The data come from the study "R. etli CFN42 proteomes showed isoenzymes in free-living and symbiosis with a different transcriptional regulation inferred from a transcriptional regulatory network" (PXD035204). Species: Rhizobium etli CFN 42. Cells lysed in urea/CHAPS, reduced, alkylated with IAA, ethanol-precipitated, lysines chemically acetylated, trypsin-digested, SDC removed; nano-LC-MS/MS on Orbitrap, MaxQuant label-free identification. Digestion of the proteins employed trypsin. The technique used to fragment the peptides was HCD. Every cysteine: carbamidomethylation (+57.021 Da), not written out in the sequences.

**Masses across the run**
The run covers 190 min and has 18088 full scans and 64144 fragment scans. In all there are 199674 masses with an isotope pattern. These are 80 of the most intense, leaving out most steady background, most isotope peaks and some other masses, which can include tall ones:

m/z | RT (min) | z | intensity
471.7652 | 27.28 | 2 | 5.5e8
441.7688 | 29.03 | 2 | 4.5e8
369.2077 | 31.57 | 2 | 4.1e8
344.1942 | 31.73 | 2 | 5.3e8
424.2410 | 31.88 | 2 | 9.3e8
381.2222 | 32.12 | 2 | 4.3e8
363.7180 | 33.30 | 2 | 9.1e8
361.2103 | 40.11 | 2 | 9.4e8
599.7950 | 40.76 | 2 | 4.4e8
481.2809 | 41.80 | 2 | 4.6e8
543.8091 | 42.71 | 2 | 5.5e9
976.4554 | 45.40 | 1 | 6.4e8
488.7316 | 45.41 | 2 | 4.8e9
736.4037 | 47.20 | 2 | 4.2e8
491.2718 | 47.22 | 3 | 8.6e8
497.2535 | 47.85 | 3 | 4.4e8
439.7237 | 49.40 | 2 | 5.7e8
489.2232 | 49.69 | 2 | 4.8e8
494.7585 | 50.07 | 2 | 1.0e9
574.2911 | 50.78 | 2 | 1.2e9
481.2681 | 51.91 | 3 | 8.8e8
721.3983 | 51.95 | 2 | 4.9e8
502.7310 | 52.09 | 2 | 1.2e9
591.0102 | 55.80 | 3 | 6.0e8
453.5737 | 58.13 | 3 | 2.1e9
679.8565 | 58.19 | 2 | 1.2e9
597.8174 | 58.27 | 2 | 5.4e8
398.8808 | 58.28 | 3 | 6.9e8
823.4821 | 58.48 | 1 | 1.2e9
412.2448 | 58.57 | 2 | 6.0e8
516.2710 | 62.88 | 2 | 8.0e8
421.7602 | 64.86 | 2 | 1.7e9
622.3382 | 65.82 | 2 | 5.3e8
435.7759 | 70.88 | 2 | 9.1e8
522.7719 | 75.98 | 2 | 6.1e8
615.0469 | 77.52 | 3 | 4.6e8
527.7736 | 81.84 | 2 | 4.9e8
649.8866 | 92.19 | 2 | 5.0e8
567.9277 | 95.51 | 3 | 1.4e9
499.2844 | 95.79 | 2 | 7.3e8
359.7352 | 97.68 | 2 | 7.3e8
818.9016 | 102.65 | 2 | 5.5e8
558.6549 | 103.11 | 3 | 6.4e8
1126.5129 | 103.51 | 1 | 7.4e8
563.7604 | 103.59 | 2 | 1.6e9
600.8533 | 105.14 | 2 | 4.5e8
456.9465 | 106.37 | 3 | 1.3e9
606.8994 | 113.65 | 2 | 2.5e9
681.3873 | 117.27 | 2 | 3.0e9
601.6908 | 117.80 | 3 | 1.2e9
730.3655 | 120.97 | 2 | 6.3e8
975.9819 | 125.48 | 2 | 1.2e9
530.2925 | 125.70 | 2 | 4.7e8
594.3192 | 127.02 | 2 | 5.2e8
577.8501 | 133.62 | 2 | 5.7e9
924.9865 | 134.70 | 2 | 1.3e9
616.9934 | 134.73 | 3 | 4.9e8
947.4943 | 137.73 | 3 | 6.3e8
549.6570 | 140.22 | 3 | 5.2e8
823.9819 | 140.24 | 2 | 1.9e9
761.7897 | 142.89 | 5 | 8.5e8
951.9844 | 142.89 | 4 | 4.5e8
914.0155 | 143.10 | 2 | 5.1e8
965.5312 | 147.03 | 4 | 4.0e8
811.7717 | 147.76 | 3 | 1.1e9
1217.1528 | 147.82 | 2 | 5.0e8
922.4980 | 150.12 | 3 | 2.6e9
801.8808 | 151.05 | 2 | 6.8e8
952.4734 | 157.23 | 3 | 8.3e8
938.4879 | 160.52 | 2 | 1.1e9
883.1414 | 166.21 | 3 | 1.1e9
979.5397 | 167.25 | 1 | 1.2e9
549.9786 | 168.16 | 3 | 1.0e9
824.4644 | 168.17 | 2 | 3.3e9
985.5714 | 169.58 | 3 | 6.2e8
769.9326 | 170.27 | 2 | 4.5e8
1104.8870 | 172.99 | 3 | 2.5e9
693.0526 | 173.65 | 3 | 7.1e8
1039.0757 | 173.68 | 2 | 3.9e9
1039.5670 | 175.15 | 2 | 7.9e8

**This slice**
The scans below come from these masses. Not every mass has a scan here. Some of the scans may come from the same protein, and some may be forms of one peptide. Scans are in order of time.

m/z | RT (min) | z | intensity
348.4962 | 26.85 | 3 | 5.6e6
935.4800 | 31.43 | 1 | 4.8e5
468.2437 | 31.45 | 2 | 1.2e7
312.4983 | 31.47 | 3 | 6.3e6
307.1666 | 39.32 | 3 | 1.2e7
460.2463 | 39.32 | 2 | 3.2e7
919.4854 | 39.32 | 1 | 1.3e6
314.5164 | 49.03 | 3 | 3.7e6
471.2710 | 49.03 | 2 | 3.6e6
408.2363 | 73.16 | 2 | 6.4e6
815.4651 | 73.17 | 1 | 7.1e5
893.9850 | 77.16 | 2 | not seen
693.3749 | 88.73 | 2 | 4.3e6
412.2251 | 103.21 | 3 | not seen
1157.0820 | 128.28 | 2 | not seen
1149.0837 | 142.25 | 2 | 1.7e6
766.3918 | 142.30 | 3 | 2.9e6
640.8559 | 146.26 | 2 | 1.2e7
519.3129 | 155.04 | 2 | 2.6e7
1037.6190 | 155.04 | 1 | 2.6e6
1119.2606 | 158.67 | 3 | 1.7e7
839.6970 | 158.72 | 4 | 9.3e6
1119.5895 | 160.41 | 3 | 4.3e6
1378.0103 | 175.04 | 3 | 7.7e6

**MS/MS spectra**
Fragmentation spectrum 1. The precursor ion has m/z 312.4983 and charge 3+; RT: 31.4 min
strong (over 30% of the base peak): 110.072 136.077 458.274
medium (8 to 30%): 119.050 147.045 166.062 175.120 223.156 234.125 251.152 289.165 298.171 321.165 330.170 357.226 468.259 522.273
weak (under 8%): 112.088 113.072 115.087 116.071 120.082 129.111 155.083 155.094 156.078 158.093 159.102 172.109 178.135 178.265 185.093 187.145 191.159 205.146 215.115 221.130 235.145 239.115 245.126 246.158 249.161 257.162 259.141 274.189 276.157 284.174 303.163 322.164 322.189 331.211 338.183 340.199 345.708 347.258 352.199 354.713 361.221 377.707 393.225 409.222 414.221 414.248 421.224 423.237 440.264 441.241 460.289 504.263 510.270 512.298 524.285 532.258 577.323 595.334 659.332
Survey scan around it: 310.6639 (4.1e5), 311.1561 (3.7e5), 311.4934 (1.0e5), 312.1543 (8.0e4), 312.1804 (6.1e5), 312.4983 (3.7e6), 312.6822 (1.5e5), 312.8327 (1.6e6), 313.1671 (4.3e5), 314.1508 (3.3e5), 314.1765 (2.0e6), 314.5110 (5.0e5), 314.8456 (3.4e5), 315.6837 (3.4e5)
Candidates, best first:
  YLHTM[Oxidation]VR 0.99
Source protein: lactoylglutathione lyase (gloA, Q2K914)
Annotation: imm H (110.072), imm R-NH3 (112.088), imm Y (136.077), y1-NH3 (158.093), y1 (175.120), int. LH-CO (223.156), int. HT (239.115), a2 (249.161), int. LH (251.152), y2-NH3 (257.162), y2 (274.189), y5-CH4SO++ (298.171), y5-H2O++ (321.165), y5++ (330.170), int. LHT (352.199), y3-CH4SO (357.226), y6-H2O++ (377.707), y3 (421.224), y4-CH4SO (458.274), y4-H2O (504.263), y4 (522.273), y5-CH4SO (595.334), y5 (659.332)

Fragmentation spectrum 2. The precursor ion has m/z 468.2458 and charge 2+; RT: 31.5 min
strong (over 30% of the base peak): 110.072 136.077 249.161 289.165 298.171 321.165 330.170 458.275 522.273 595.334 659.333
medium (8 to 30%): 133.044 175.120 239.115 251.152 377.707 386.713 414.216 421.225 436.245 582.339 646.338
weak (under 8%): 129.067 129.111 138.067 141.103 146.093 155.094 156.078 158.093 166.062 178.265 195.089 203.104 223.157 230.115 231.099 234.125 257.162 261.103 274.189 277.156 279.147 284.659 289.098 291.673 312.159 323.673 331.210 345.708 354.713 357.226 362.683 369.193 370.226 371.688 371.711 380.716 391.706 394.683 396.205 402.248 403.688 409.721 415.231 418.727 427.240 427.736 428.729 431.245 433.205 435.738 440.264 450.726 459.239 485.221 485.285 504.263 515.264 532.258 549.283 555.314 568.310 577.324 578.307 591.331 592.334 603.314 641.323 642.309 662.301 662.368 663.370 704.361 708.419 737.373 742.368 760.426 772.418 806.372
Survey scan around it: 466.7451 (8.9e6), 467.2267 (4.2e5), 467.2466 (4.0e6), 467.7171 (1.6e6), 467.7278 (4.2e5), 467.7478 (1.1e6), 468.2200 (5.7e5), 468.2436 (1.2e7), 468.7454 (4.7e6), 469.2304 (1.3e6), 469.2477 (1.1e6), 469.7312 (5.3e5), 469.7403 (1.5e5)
The same neutral mass as scan 1, in a different charge state and at about the same time. The peaks in common include that scan's y1, y2, y3, y4, y5 and y5++.
Candidates, best first:
  YLHTM[Oxidation]VR 0.99
Source protein: lactoylglutathione lyase (gloA, Q2K914)
Annotation: imm H (110.072), imm Y (136.077), y1-NH3 (158.093), y1 (175.120), int. LH-CO (223.157), int. HT (239.115), a2 (249.161), int. LH (251.152), y2-NH3 (257.162), y2 (274.189), b2 (277.156), y5-CH4SO++ (298.171), y5-H2O++ (321.165), y5++ (330.170), y6-CH4SO++ (354.713), y3-CH4SO (357.226), y6-H2O++ (377.707), y6++ (386.713), b3-H2O (396.205), b3 (414.216), y3 (421.225), p-CH4SO++ (436.245), y4-CH4SO (458.275), p-H2O++ (459.239), int. HTM[Oxidation]V (485.221), y4-H2O (504.263), b4 (515.264), y4 (522.273), y5-CH4SO (595.334), y5-H2O (641.323), y5-NH3 (642.309), y5 (659.333), b5 (662.301), y6-CH4SO (708.419), y6 (772.418)

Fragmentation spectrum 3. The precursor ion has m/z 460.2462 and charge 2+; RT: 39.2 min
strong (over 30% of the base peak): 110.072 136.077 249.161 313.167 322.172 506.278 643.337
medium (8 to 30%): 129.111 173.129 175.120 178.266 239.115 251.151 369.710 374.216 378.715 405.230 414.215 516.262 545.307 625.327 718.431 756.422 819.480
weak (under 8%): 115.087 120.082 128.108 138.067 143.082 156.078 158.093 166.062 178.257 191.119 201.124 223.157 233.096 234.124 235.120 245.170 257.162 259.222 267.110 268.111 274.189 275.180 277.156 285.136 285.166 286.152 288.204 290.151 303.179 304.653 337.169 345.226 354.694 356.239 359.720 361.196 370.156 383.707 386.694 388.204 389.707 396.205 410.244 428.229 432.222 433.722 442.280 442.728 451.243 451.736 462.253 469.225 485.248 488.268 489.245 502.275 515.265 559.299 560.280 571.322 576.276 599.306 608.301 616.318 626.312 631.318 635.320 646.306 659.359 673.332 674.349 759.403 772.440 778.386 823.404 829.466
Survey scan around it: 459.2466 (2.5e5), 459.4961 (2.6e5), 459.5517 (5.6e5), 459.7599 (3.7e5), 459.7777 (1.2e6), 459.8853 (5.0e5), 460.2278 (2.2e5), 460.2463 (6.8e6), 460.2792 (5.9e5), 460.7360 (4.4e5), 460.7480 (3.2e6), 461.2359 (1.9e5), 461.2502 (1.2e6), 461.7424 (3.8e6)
Relative to scan 1, this peptide measures about 16.00 Da lighter. Shared peaks include scan 1's y1 and y2. Shifted by that mass, divided by the ion's charge: that scan's y3 to 405.230, y4 to 506.278, y5 to 643.337, y5++ to 322.172.
Candidates, best first:
  YLHTMVR 0.99
Source protein: lactoylglutathione lyase (gloA, Q2K914)
Annotation: imm H (110.072), imm Y (136.077), y1-NH3 (158.093), y1 (175.120), int. LH-CO (223.157), int. TM (233.096), int. HT (239.115), a2 (249.161), int. LH (251.151), y2-NH3 (257.162), y2 (274.189), b2 (277.156), y5-H2O++ (313.167), y5++ (322.172), y6-H2O++ (369.710), int. HTM (370.156), y6++ (378.715), y3-NH3 (388.204), b3-H2O (396.205), y3 (405.230), b3 (414.215), p-H2O++ (451.243), p-NH3++ (451.736), int. HTMV (469.225), y4-H2O (488.268), y4 (506.278), b4 (515.265), y5-H2O (625.327), y5-NH3 (626.312), y5 (643.337), b5 (646.306), y6 (756.422)

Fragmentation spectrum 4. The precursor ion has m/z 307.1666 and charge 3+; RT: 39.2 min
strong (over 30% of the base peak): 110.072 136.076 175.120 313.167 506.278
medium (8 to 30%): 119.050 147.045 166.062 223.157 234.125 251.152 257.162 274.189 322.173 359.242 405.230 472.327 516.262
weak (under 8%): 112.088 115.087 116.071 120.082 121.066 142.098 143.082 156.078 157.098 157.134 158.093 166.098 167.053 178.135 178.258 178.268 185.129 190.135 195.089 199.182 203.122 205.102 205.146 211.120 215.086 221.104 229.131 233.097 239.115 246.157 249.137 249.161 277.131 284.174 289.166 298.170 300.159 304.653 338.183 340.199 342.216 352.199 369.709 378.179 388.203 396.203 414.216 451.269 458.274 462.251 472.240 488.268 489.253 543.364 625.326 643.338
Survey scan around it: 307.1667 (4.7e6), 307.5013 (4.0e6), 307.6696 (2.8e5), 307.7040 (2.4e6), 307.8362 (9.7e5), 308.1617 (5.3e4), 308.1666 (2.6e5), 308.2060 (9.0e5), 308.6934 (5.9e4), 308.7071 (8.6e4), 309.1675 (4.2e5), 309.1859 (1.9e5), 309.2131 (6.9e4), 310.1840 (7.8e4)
Same neutral mass as scan 3, in a different charge state and at about the same time. Shared peaks include scan 3's b3, y1, y2, y3, y4, y5 and y5++.
Candidates, best first:
  YLHTMVR 0.99
Source protein: lactoylglutathione lyase (gloA, Q2K914)
Annotation: imm H (110.072), imm R-NH3 (112.088), imm Y (136.076), y1-NH3 (158.093), y1 (175.120), int. TM-CO (205.102), int. HT-CO (211.120), int. TM-H2O (215.086), int. HT-H2O (221.104), int. LH-CO (223.157), int. TM (233.097), int. HT (239.115), a2 (249.161), int. LH (251.152), y2-NH3 (257.162), y2 (274.189), y5-H2O++ (313.167), y5++ (322.173), int. LHT (352.199), y6-H2O++ (369.709), y3-NH3 (388.203), b3-H2O (396.203), y3 (405.230), b3 (414.216), y4-H2O (488.268), y4-NH3 (489.253), y4 (506.278), y5-H2O (625.326), y5 (643.338)

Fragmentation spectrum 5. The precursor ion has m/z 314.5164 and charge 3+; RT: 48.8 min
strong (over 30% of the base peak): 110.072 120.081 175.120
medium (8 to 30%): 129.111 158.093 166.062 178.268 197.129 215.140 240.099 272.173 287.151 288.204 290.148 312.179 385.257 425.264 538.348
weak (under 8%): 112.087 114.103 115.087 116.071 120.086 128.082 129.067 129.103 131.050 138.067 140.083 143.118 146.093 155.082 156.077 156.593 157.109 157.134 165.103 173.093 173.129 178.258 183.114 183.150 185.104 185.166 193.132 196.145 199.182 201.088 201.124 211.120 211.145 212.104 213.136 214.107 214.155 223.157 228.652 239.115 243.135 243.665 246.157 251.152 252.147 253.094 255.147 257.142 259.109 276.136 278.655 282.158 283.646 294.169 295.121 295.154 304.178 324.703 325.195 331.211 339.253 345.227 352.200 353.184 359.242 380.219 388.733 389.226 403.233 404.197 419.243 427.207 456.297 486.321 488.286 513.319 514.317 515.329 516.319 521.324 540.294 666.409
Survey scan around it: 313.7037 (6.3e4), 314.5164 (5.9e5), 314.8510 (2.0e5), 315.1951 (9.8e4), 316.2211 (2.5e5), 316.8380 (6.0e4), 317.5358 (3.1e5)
Candidates, best first:
  FQQLLHR 0.98
Source protein: Hypothetical conserved protein (RHE_CH02649, Q2K6W6)
Annotation: imm H (110.072), imm R-NH3 (112.087), imm F (120.081), y2++ (156.593), y1-H2O (157.109), y1-NH3 (158.093), y1 (175.120), y3++ (213.136), int. LH-CO (223.157), int. LH (251.152), b2-NH3 (259.109), b2 (276.136), y2-H2O (294.169), y2-NH3 (295.154), y2 (312.179), y5-NH3++ (325.195), y6-NH3++ (389.226), b3 (404.197), y3 (425.264), y4-NH3 (521.324), y4 (538.348), y5 (666.409)

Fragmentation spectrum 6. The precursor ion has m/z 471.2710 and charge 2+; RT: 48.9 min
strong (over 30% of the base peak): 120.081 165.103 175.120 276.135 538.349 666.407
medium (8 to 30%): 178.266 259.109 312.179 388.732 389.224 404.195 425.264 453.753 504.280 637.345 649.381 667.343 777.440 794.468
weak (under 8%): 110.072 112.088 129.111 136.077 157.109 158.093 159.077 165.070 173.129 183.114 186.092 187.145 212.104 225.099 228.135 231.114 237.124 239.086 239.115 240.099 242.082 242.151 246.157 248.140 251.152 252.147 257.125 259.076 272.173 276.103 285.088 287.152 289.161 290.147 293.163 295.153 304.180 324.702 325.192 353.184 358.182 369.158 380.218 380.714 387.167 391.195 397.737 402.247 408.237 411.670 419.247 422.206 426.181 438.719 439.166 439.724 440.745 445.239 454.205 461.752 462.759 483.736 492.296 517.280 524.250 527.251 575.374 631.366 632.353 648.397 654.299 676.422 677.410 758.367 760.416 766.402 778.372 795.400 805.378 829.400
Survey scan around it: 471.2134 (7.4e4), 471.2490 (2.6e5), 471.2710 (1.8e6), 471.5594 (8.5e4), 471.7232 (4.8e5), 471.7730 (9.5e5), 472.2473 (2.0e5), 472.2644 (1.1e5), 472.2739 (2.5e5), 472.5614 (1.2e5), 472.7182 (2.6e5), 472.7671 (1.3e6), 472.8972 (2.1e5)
Same neutral mass as scan 5, in a different charge state and at about the same time. The peaks in common include scan 5's b2, b3, y1, y2, y3, y4 and y5.
Candidates, best first:
  FQQLLHR 0.99
Source protein: Hypothetical conserved protein (RHE_CH02649, Q2K6W6)
Annotation: imm H (110.072), imm R-NH3 (112.088), imm F (120.081), y1-H2O (157.109), y1-NH3 (158.093), y1 (175.120), int. QL (242.151), a2 (248.140), int. LH (251.152), int. QQ (257.125), b2-NH3 (259.109), b2 (276.135), y2-NH3 (295.153), y2 (312.179), y5-NH3++ (325.192), b3-NH3 (387.167), y6-NH3++ (389.224), y6++ (397.737), b3 (404.195), y3-NH3 (408.237), y3 (425.264), p-NH3++ (462.759), int. QLLH (492.296), b4 (517.280), y4 (538.349), y5-NH3 (649.381), y5 (666.407), y6-NH3 (777.440), y6 (794.468)

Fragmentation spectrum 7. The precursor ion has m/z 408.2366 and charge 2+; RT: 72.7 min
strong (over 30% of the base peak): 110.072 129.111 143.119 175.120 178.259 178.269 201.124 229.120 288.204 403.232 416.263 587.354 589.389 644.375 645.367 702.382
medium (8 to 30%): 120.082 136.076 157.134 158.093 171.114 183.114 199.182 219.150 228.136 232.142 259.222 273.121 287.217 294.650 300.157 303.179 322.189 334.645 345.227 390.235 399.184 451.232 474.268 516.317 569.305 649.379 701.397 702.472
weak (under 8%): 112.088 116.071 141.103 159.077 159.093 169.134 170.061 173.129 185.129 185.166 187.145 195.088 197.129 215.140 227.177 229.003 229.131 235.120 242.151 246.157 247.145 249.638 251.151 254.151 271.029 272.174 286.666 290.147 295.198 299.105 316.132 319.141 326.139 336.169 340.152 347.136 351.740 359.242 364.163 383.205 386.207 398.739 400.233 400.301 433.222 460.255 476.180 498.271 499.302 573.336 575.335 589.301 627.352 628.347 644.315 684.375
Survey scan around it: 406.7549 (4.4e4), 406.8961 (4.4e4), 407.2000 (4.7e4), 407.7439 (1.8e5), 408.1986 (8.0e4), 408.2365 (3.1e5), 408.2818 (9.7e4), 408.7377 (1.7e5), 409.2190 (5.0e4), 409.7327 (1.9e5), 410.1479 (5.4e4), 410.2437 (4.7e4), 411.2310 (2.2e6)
Candidates, best first:
  IDALIDR 0.90
Annotation: imm R-NH3 (112.088), y1-NH3 (158.093), y1 (175.120), a2 (201.124), b2 (229.120), y2-NH3 (273.121), y2 (290.147), b3 (300.157), y3-NH3 (386.207), y3 (403.232), y4 (516.317), y5 (587.354), y6-H2O (684.375), y6 (702.382)

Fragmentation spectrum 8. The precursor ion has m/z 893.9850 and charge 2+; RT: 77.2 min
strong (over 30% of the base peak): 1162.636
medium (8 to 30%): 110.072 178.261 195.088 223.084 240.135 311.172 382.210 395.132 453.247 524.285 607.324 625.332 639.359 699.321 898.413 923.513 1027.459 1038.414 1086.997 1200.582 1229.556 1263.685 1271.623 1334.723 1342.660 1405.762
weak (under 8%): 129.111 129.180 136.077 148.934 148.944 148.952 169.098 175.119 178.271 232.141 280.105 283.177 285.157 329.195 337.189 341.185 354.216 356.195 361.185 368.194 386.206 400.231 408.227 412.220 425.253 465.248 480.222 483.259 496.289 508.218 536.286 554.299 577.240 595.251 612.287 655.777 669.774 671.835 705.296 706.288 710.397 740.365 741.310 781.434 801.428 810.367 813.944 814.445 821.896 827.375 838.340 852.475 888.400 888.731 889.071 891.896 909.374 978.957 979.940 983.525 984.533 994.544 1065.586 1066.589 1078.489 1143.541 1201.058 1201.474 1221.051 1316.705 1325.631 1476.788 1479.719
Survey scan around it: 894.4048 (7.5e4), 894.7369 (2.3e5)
Candidates, best first:
  AAPAAAATPAAAAAAPAAAPGR 0.99
Source protein: Biotin carboxyl carrier protein of acetyl-CoA carboxylase (accBch, Q2K925)
Annotation: int. AP (169.098), y1 (175.119), y2 (232.141), b3 (240.135), a4 (283.177), int. AAAA (285.157), b4 (311.172), y3 (329.195), int. AATP (341.185), a5 (354.216), b5 (382.210), y4 (400.231), int. PAAAP (408.227), a6 (425.253), b6 (453.247), int. PAAAPG (465.248), int. PAAAAT (483.259), a7 (496.289), b7 (524.285), b8-H2O (607.324), b8 (625.332), y7 (639.359), y8 (710.397), y9 (781.434), y20-H2O++ (813.944), y20-H2O++ isotope (814.445), y10 (852.475), y11 (923.513), y12 (994.544), y13 (1065.586), y14 (1162.636), y15 (1263.685), b17 (1316.705), y16 (1334.723), y17 (1405.762), y18 (1476.788)

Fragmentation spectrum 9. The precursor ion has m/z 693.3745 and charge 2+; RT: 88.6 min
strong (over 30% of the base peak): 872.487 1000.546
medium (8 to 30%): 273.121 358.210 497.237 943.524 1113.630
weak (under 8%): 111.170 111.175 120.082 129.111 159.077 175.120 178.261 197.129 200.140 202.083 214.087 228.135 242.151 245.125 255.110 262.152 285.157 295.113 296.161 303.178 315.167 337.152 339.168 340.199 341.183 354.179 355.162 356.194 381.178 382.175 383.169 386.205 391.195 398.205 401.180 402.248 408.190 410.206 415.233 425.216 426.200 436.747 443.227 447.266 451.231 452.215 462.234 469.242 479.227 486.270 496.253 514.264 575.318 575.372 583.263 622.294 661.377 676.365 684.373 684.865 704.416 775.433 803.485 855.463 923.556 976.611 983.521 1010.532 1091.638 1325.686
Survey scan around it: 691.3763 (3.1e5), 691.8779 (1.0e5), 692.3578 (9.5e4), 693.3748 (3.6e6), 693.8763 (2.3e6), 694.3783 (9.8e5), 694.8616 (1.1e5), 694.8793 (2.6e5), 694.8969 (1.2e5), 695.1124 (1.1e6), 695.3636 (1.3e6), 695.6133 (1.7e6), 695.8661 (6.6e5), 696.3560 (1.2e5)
Candidates, best first:
  ASNIGAPVTLAESR 0.99
Source protein: Septum site-determining protein MinD (minD, Q2JZU3)
Annotation: b2 (159.077), y1 (175.120), int. PV (197.129), int. NI-CO (200.140), int. SN (202.083), int. NI (228.135), int. IGA (242.151), a3 (245.125), b3-H2O (255.110), y2 (262.152), b3 (273.121), int. NIG (285.157), int. SNI (315.167), int. NIGA (356.194), a4 (358.210), b4 (386.205), y3 (391.195), a5 (415.233), b5-H2O (425.216), b5-NH3 (426.200), y8++ (436.747), b5 (443.227), y4 (462.234), a6 (486.270), b6-H2O (496.253), b6-NH3 (497.237), b6 (514.264), y5 (575.318), y6 (676.365), p-H2O++ (684.373), p-NH3++ (684.865), y7 (775.433), y8-NH3 (855.463), y8 (872.487), y9 (943.524), y10-NH3 (983.521), y10 (1000.546), y11 (1113.630)

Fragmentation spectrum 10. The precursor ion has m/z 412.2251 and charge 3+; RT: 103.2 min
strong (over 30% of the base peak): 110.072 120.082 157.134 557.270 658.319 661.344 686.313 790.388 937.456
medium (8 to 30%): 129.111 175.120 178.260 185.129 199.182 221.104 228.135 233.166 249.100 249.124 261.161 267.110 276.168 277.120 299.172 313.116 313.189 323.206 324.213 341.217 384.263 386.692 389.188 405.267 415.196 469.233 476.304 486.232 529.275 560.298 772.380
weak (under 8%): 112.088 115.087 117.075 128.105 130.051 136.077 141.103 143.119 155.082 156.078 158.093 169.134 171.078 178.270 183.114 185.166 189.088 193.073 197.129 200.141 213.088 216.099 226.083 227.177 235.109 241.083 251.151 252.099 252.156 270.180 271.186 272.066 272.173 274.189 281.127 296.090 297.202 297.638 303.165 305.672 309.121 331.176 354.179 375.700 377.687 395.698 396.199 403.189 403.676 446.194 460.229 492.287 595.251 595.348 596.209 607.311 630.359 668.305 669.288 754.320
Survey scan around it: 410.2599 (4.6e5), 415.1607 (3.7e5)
Candidates, best first:
  ALIFETFHTR 0.99
Source protein: Probable transcriptional regulator protein, LysR family (RHE_CH00988, Q2KBI7)
Annotation: imm H (110.072), imm R-NH3 (112.088), imm F (120.082), a2 (157.134), y1-NH3 (158.093), y1 (175.120), b2 (185.129), y2 (276.168), y5++ (331.176), y6-H2O++ (386.692), y6++ (395.698), y3-NH3 (396.199), y7-H2O++ (460.229), y7++ (469.233), y4 (560.298), y5 (661.344), y6-H2O (772.380), y6 (790.388), y7 (937.456)

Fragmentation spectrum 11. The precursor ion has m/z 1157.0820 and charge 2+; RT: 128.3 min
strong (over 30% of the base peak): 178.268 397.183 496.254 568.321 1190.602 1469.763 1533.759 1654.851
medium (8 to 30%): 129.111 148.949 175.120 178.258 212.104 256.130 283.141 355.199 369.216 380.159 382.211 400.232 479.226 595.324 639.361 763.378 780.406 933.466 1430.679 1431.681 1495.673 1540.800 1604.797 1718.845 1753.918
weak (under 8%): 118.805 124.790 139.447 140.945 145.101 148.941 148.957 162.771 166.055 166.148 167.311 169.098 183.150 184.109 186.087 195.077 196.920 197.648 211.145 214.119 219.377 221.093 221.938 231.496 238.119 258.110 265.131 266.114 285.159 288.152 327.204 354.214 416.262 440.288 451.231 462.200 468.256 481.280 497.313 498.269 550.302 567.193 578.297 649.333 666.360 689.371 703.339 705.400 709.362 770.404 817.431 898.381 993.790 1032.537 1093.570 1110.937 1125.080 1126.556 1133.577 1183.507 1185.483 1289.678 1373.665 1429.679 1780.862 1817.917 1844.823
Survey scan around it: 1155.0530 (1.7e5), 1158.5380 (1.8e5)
Candidates, best first:
  NPANVVNAPM[Oxidation]VGTVYMAPAPGAR 0.99
Source protein: Biotin carboxyl carrier protein of acetyl-CoA carboxylase (accBch, Q2K925)
Annotation: int. PA (169.098), y1 (175.120), a2 (184.109), int. AN (186.087), b2-NH3 (195.077), b2 (212.104), int. NV (214.119), b3-H2O (265.131), b3-NH3 (266.114), b3 (283.141), int. ANV (285.159), b4-NH3 (380.159), int. PANV (382.211), b4 (397.183), y4 (400.232), a5 (468.256), b5-NH3 (479.226), int. PANVV (481.280), b5 (496.254), y6 (568.321), b6-NH3 (578.297), b6 (595.324), y7 (639.361), b7 (709.362), b8-NH3 (763.378), y8 (770.404), b8 (780.406), y9 (933.466), y10 (1032.537), p-CH4SO++ (1125.080), y11 (1133.577), y12 (1190.602), y13 (1289.678), y15-CH4SO (1469.763), y15 (1533.759), y16-CH4SO (1540.800), y16 (1604.797), y17-CH4SO (1654.851), y17 (1718.845), y18-CH4SO (1753.918), y18 (1817.917)

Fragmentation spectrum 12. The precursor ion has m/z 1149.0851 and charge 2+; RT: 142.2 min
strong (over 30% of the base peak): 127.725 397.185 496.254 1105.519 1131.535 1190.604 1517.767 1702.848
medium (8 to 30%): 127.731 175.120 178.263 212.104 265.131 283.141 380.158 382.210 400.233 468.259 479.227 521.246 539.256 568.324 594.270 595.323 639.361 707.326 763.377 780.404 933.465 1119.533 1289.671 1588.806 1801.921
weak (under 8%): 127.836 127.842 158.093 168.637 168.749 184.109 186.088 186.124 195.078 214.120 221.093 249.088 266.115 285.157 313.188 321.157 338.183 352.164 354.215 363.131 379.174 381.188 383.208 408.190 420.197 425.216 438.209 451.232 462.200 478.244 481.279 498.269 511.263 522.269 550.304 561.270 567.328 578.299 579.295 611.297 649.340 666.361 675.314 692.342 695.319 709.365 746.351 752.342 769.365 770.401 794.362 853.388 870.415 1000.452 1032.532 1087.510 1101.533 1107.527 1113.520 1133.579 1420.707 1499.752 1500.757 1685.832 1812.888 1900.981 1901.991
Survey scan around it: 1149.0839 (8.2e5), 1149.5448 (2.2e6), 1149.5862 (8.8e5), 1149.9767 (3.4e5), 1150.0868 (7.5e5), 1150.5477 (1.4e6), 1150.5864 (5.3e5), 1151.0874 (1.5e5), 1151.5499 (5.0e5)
Compared with scan 11, this peptide measures about 15.99 Da lighter. Shared peaks include scan 11's y6, y7, y8, y9, y10, y11, y12 and y13. Moved by the same mass: scan 11's y15 to 1517.767, y16 to 1588.806, y17 to 1702.848, y18 to 1801.921.
Candidates, best first:
  NPANVVNAPMVGTVYMAPAPGAR 0.99
Source protein: Biotin carboxyl carrier protein of acetyl-CoA carboxylase (accBch, Q2K925)
Annotation: y1-NH3 (158.093), y1 (175.120), a2 (184.109), int. AN (186.088), int. NV-CO (186.124), b2-NH3 (195.078), b2 (212.104), int. NV (214.120), b3-H2O (265.131), b3-NH3 (266.115), b3 (283.141), int. ANV (285.157), int. NVV (313.188), b4-H2O (379.174), b4-NH3 (380.158), int. PANV (382.210), y4-NH3 (383.208), b4 (397.185), y4 (400.233), a5 (468.259), b5-H2O (478.244), b5-NH3 (479.227), int. PANVV (481.279), b5 (496.254), a6 (567.328), y6 (568.324), b6-NH3 (578.299), b6 (595.323), y7 (639.361), b7-NH3 (692.342), b7 (709.365), b8-NH3 (763.377), y8 (770.401), b8 (780.404), y9 (933.465), y10 (1032.532), y11 (1133.579), y12 (1190.604), y13 (1289.671), y14 (1420.707), y15-H2O (1499.752), y15-H2O isotope (1500.757), y15 (1517.767), y16 (1588.806), y17-NH3 (1685.832), y17 (1702.848), y18 (1801.921), y19 (1900.981), y19 isotope (1901.991)

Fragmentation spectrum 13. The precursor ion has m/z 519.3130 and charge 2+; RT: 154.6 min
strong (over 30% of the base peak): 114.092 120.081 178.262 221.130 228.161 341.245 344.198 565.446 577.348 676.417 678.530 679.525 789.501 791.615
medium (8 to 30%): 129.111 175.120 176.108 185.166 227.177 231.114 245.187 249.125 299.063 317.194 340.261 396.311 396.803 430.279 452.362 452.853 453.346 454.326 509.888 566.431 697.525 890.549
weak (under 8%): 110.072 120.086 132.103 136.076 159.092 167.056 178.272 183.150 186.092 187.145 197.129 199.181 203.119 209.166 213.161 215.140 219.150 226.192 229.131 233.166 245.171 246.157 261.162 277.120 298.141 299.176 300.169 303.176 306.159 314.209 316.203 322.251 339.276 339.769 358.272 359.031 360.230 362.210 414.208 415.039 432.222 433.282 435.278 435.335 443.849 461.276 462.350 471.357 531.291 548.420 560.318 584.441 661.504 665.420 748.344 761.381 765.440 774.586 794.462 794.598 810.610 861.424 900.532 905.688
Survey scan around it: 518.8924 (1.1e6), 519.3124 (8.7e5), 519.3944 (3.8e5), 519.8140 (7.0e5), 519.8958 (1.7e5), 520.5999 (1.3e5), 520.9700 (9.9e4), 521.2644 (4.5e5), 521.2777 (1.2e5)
Candidates, best first:
  FTLVFLAAR 0.99
Source protein: lactoylglutathione lyase (gloA, Q2K914)
Annotation: imm F (120.081), y1 (175.120), a2 (221.130), y2-NH3 (229.131), b2-H2O (231.114), y2 (246.157), b2 (249.125), y3-NH3 (300.169), int. TLV (314.209), y3 (317.194), b3-H2O (344.198), int. LVF (360.230), b3 (362.210), y4 (430.279), a4 (433.282), b4 (461.276), y5-NH3 (560.318), y5 (577.348), y6 (676.417), y7 (789.501), y8 (890.549)

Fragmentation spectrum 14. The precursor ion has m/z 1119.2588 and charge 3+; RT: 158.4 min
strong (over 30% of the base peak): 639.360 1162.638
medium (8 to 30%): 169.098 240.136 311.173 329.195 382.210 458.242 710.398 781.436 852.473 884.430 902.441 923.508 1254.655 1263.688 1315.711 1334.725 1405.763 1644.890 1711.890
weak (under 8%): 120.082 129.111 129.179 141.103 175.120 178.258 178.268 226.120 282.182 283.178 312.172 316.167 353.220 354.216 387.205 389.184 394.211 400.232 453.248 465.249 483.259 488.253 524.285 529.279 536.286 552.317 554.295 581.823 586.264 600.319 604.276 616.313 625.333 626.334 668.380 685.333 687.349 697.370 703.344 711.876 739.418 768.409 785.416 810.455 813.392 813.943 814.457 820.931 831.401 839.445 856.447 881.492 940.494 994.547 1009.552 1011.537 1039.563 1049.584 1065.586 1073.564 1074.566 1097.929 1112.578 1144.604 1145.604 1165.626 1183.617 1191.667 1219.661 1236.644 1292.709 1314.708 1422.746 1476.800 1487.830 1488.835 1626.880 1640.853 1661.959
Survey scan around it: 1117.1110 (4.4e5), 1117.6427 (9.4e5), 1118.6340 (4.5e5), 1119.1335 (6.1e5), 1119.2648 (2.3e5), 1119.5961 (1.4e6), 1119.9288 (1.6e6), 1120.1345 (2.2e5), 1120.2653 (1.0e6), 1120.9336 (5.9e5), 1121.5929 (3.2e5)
Relative to scan 8, the neutral mass is about 1568.80 Da heavier. The peaks in common include scan 8's y11, y12, y13, y14, y15, y16, y17 and y18.
Candidates, best first:
  GGTPQYVQAPIAAPAFAAPAAAATPAAAAAAPAAAPGR 0.99
Source protein: Biotin carboxyl carrier protein of acetyl-CoA carboxylase (accBch, Q2K925)
Annotation: imm F (120.082), int. AP-CO (141.103), int. AP (169.098), y1 (175.120), int. PQ (226.120), int. AAP (240.136), int. API (282.182), int. AAPA (311.173), y3-NH3 (312.172), int. PAF (316.167), y3 (329.195), int. APIA (353.220), int. PAAAA (382.210), int. APAF (387.205), int. PQY (389.184), y4 (400.232), int. PAAAAA (453.248), int. PAFAA (458.242), int. PAAAPG (465.249), int. PAAAAT (483.259), int. PQYV (488.253), y14++ (581.823), b6-H2O (586.264), b6 (604.276), int. PQYVQ (616.313), y7 (639.360), b7-H2O (685.333), int. PQYVQA (687.349), b7 (703.344), y8 (710.398), y9 (781.436), b8-H2O (813.392), y20-H2O++ (813.943), b8 (831.401), y10 (852.473), b9-H2O (884.430), b9 (902.441), y11 (923.508), y12 (994.547), y13 (1065.586), b11 (1112.578), y14-NH3 (1145.604), y14 (1162.638), b12 (1183.617), b13-H2O (1236.644), b13 (1254.655), y15 (1263.688), y16 (1334.725), y17 (1405.763), b15 (1422.746), y18 (1476.800), y20-H2O (1626.880), b17 (1640.853), y20 (1644.890), b18 (1711.890)

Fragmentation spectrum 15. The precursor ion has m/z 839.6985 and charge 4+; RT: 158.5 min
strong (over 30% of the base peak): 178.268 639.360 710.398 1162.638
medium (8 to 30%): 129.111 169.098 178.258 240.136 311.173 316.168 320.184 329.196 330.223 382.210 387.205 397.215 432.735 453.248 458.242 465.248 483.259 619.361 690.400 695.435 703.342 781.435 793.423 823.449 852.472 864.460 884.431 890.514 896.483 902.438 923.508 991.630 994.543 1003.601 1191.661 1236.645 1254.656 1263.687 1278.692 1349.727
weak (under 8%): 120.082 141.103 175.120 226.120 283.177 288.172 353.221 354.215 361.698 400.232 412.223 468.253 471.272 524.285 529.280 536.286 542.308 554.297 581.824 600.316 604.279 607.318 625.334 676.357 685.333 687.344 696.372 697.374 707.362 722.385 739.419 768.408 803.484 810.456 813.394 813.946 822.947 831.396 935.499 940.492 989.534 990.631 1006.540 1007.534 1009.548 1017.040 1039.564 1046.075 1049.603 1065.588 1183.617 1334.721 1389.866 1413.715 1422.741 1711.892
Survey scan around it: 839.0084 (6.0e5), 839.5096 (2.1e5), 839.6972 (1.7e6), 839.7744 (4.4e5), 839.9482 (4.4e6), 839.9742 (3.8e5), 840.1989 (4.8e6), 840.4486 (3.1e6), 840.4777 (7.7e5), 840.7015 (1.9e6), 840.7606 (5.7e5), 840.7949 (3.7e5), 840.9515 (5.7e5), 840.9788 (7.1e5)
The same neutral mass as scan 14, at another charge and at about the same time. Shared peaks include that scan's y10, y11, y12, y13, y14, y14++, y15 and y16.
Candidates, best first:
  GGTPQYVQAPIAAPAFAAPAAAATPAAAAAAPAAAPGR 0.99
Source protein: Biotin carboxyl carrier protein of acetyl-CoA carboxylase (accBch, Q2K925)
Annotation: imm F (120.082), int. AP-CO (141.103), int. AP (169.098), y1 (175.120), int. PQ (226.120), int. AAP (240.136), int. AAPA (311.173), int. PAF (316.168), y7++ (320.184), y3 (329.196), int. APIA (353.221), int. PAAAA (382.210), int. APAF (387.205), y4 (400.232), int. PAAAAA (453.248), int. PAFAA (458.242), int. PAAAPG (465.248), y5 (471.272), int. PAAAAT (483.259), y6 (542.308), y14++ (581.824), b6 (604.279), y7 (639.360), b7-H2O (685.333), b7 (703.342), y8 (710.398), y9 (781.435), b8-H2O (813.394), y20-H2O++ (813.946), y20++ (822.947), y20++ isotope (823.449), b8 (831.396), y10 (852.472), b9-H2O (884.431), b9 (902.438), y11 (923.508), y12 (994.543), y13 (1065.588), y14 (1162.638), b12 (1183.617), b13-H2O (1236.645), b13 (1254.656), y15 (1263.687), y16 (1334.721), b15 (1422.741), b18 (1711.892)

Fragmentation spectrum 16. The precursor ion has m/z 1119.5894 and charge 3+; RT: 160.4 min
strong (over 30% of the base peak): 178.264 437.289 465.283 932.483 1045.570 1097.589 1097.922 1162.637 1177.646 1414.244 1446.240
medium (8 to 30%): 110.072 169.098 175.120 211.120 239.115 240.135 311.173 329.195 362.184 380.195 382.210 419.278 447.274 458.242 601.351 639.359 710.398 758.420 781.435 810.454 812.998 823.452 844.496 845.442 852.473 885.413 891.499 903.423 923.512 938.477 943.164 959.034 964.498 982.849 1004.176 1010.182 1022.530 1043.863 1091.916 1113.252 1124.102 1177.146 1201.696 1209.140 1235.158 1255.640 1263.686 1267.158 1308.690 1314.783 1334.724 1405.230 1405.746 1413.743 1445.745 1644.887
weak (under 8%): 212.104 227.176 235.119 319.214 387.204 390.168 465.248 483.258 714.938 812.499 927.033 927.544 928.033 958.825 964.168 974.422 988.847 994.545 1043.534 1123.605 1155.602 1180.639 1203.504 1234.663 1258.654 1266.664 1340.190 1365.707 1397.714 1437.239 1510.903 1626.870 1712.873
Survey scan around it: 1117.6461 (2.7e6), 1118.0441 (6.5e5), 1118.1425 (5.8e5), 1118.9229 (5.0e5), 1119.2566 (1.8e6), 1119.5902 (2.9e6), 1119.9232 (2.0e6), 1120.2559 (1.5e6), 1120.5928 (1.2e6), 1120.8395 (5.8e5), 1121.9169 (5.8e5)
Candidates, best first:
  GGTPQYVQ[Deamidated]APIAAPAFAAPAAAATPAAAAAAPAAAPGR 0.50
  GGTPQ[Deamidated]YVQAPIAAPAFAAPAAAATPAAAAAAPAAAPGR 0.35
Source protein: Biotin carboxyl carrier protein of acetyl-CoA carboxylase (accBch, Q2K925)
Annotation (top candidate): y1 (175.120), int. AAP (240.135), int. AAPA (311.173), y3 (329.195), int. PAAAA (382.210), int. APAF (387.204), int. PAFAA (458.242), int. PAAAPG (465.248), int. PAAAAT (483.258), y7 (639.359), y8 (710.398), y9 (781.435), y10 (852.473), b9-H2O (885.413), b9 (903.423), y11 (923.512), y12 (994.545), y14 (1162.637), b13 (1255.640), y15 (1263.686), y16 (1334.724), y20-H2O (1626.870), y20 (1644.887), b18 (1712.873)

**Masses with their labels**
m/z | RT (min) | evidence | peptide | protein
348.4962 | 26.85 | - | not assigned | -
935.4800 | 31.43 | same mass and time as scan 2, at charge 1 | YLHTM[Oxidation]VR | gloA
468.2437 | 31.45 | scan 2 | YLHTM[Oxidation]VR | gloA
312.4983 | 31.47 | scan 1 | YLHTM[Oxidation]VR | gloA
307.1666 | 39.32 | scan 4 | YLHTMVR | gloA
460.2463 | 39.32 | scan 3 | YLHTMVR | gloA
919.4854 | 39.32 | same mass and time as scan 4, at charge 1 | YLHTMVR | gloA
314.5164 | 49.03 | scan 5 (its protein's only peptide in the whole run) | FQQLLHR | Hypothetical conserved protein (Q2K6W6) (rests on one peptide)
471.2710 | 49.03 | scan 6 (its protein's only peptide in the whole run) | FQQLLHR | Hypothetical conserved protein (Q2K6W6) (rests on one peptide)
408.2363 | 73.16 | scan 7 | IDALIDR | -
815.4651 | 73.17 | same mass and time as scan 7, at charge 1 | IDALIDR | -
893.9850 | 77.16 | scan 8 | AAPAAAATPAAAAAAPAAAPGR | accBch
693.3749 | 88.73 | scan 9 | ASNIGAPVTLAESR | minD
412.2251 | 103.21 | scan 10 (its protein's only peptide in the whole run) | ALIFETFHTR | Probable transcriptional regulator protein, LysR family (Q2KBI7) (rests on one peptide)
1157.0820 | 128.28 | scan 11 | NPANVVNAPM[Oxidation]VGTVYMAPAPGAR | accBch
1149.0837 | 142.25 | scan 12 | NPANVVNAPMVGTVYMAPAPGAR | accBch
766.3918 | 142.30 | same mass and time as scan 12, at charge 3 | NPANVVNAPMVGTVYMAPAPGAR | accBch
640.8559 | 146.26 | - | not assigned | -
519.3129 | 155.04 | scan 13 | FTLVFLAAR | gloA
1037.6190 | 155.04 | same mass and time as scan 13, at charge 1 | FTLVFLAAR | gloA
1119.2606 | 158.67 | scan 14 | GGTPQYVQAPIAAPAFAAPAAAATPAAAAAAPAAAPGR | accBch
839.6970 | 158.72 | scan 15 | GGTPQYVQAPIAAPAFAAPAAAATPAAAAAAPAAAPGR | accBch
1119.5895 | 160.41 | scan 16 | GGTPQYVQ[Deamidated]APIAAPAFAAPAAAATPAAAAAAPAAAPGR (site uncertain) | accBch
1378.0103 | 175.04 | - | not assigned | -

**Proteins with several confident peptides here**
- Scans 1, 2, 3, 4 and 13: 2 peptides of lactoylglutathione lyase (gloA, Q2K914). These scans cover residues 3-9 and 39-47 of its 146 residues.
- Scans 8, 11, 12, 14, 15 and 16: 3 peptides of Biotin carboxyl carrier protein of acetyl-CoA carboxylase (accBch, Q2K925). These scans cover residues 42-102 of its 158 residues.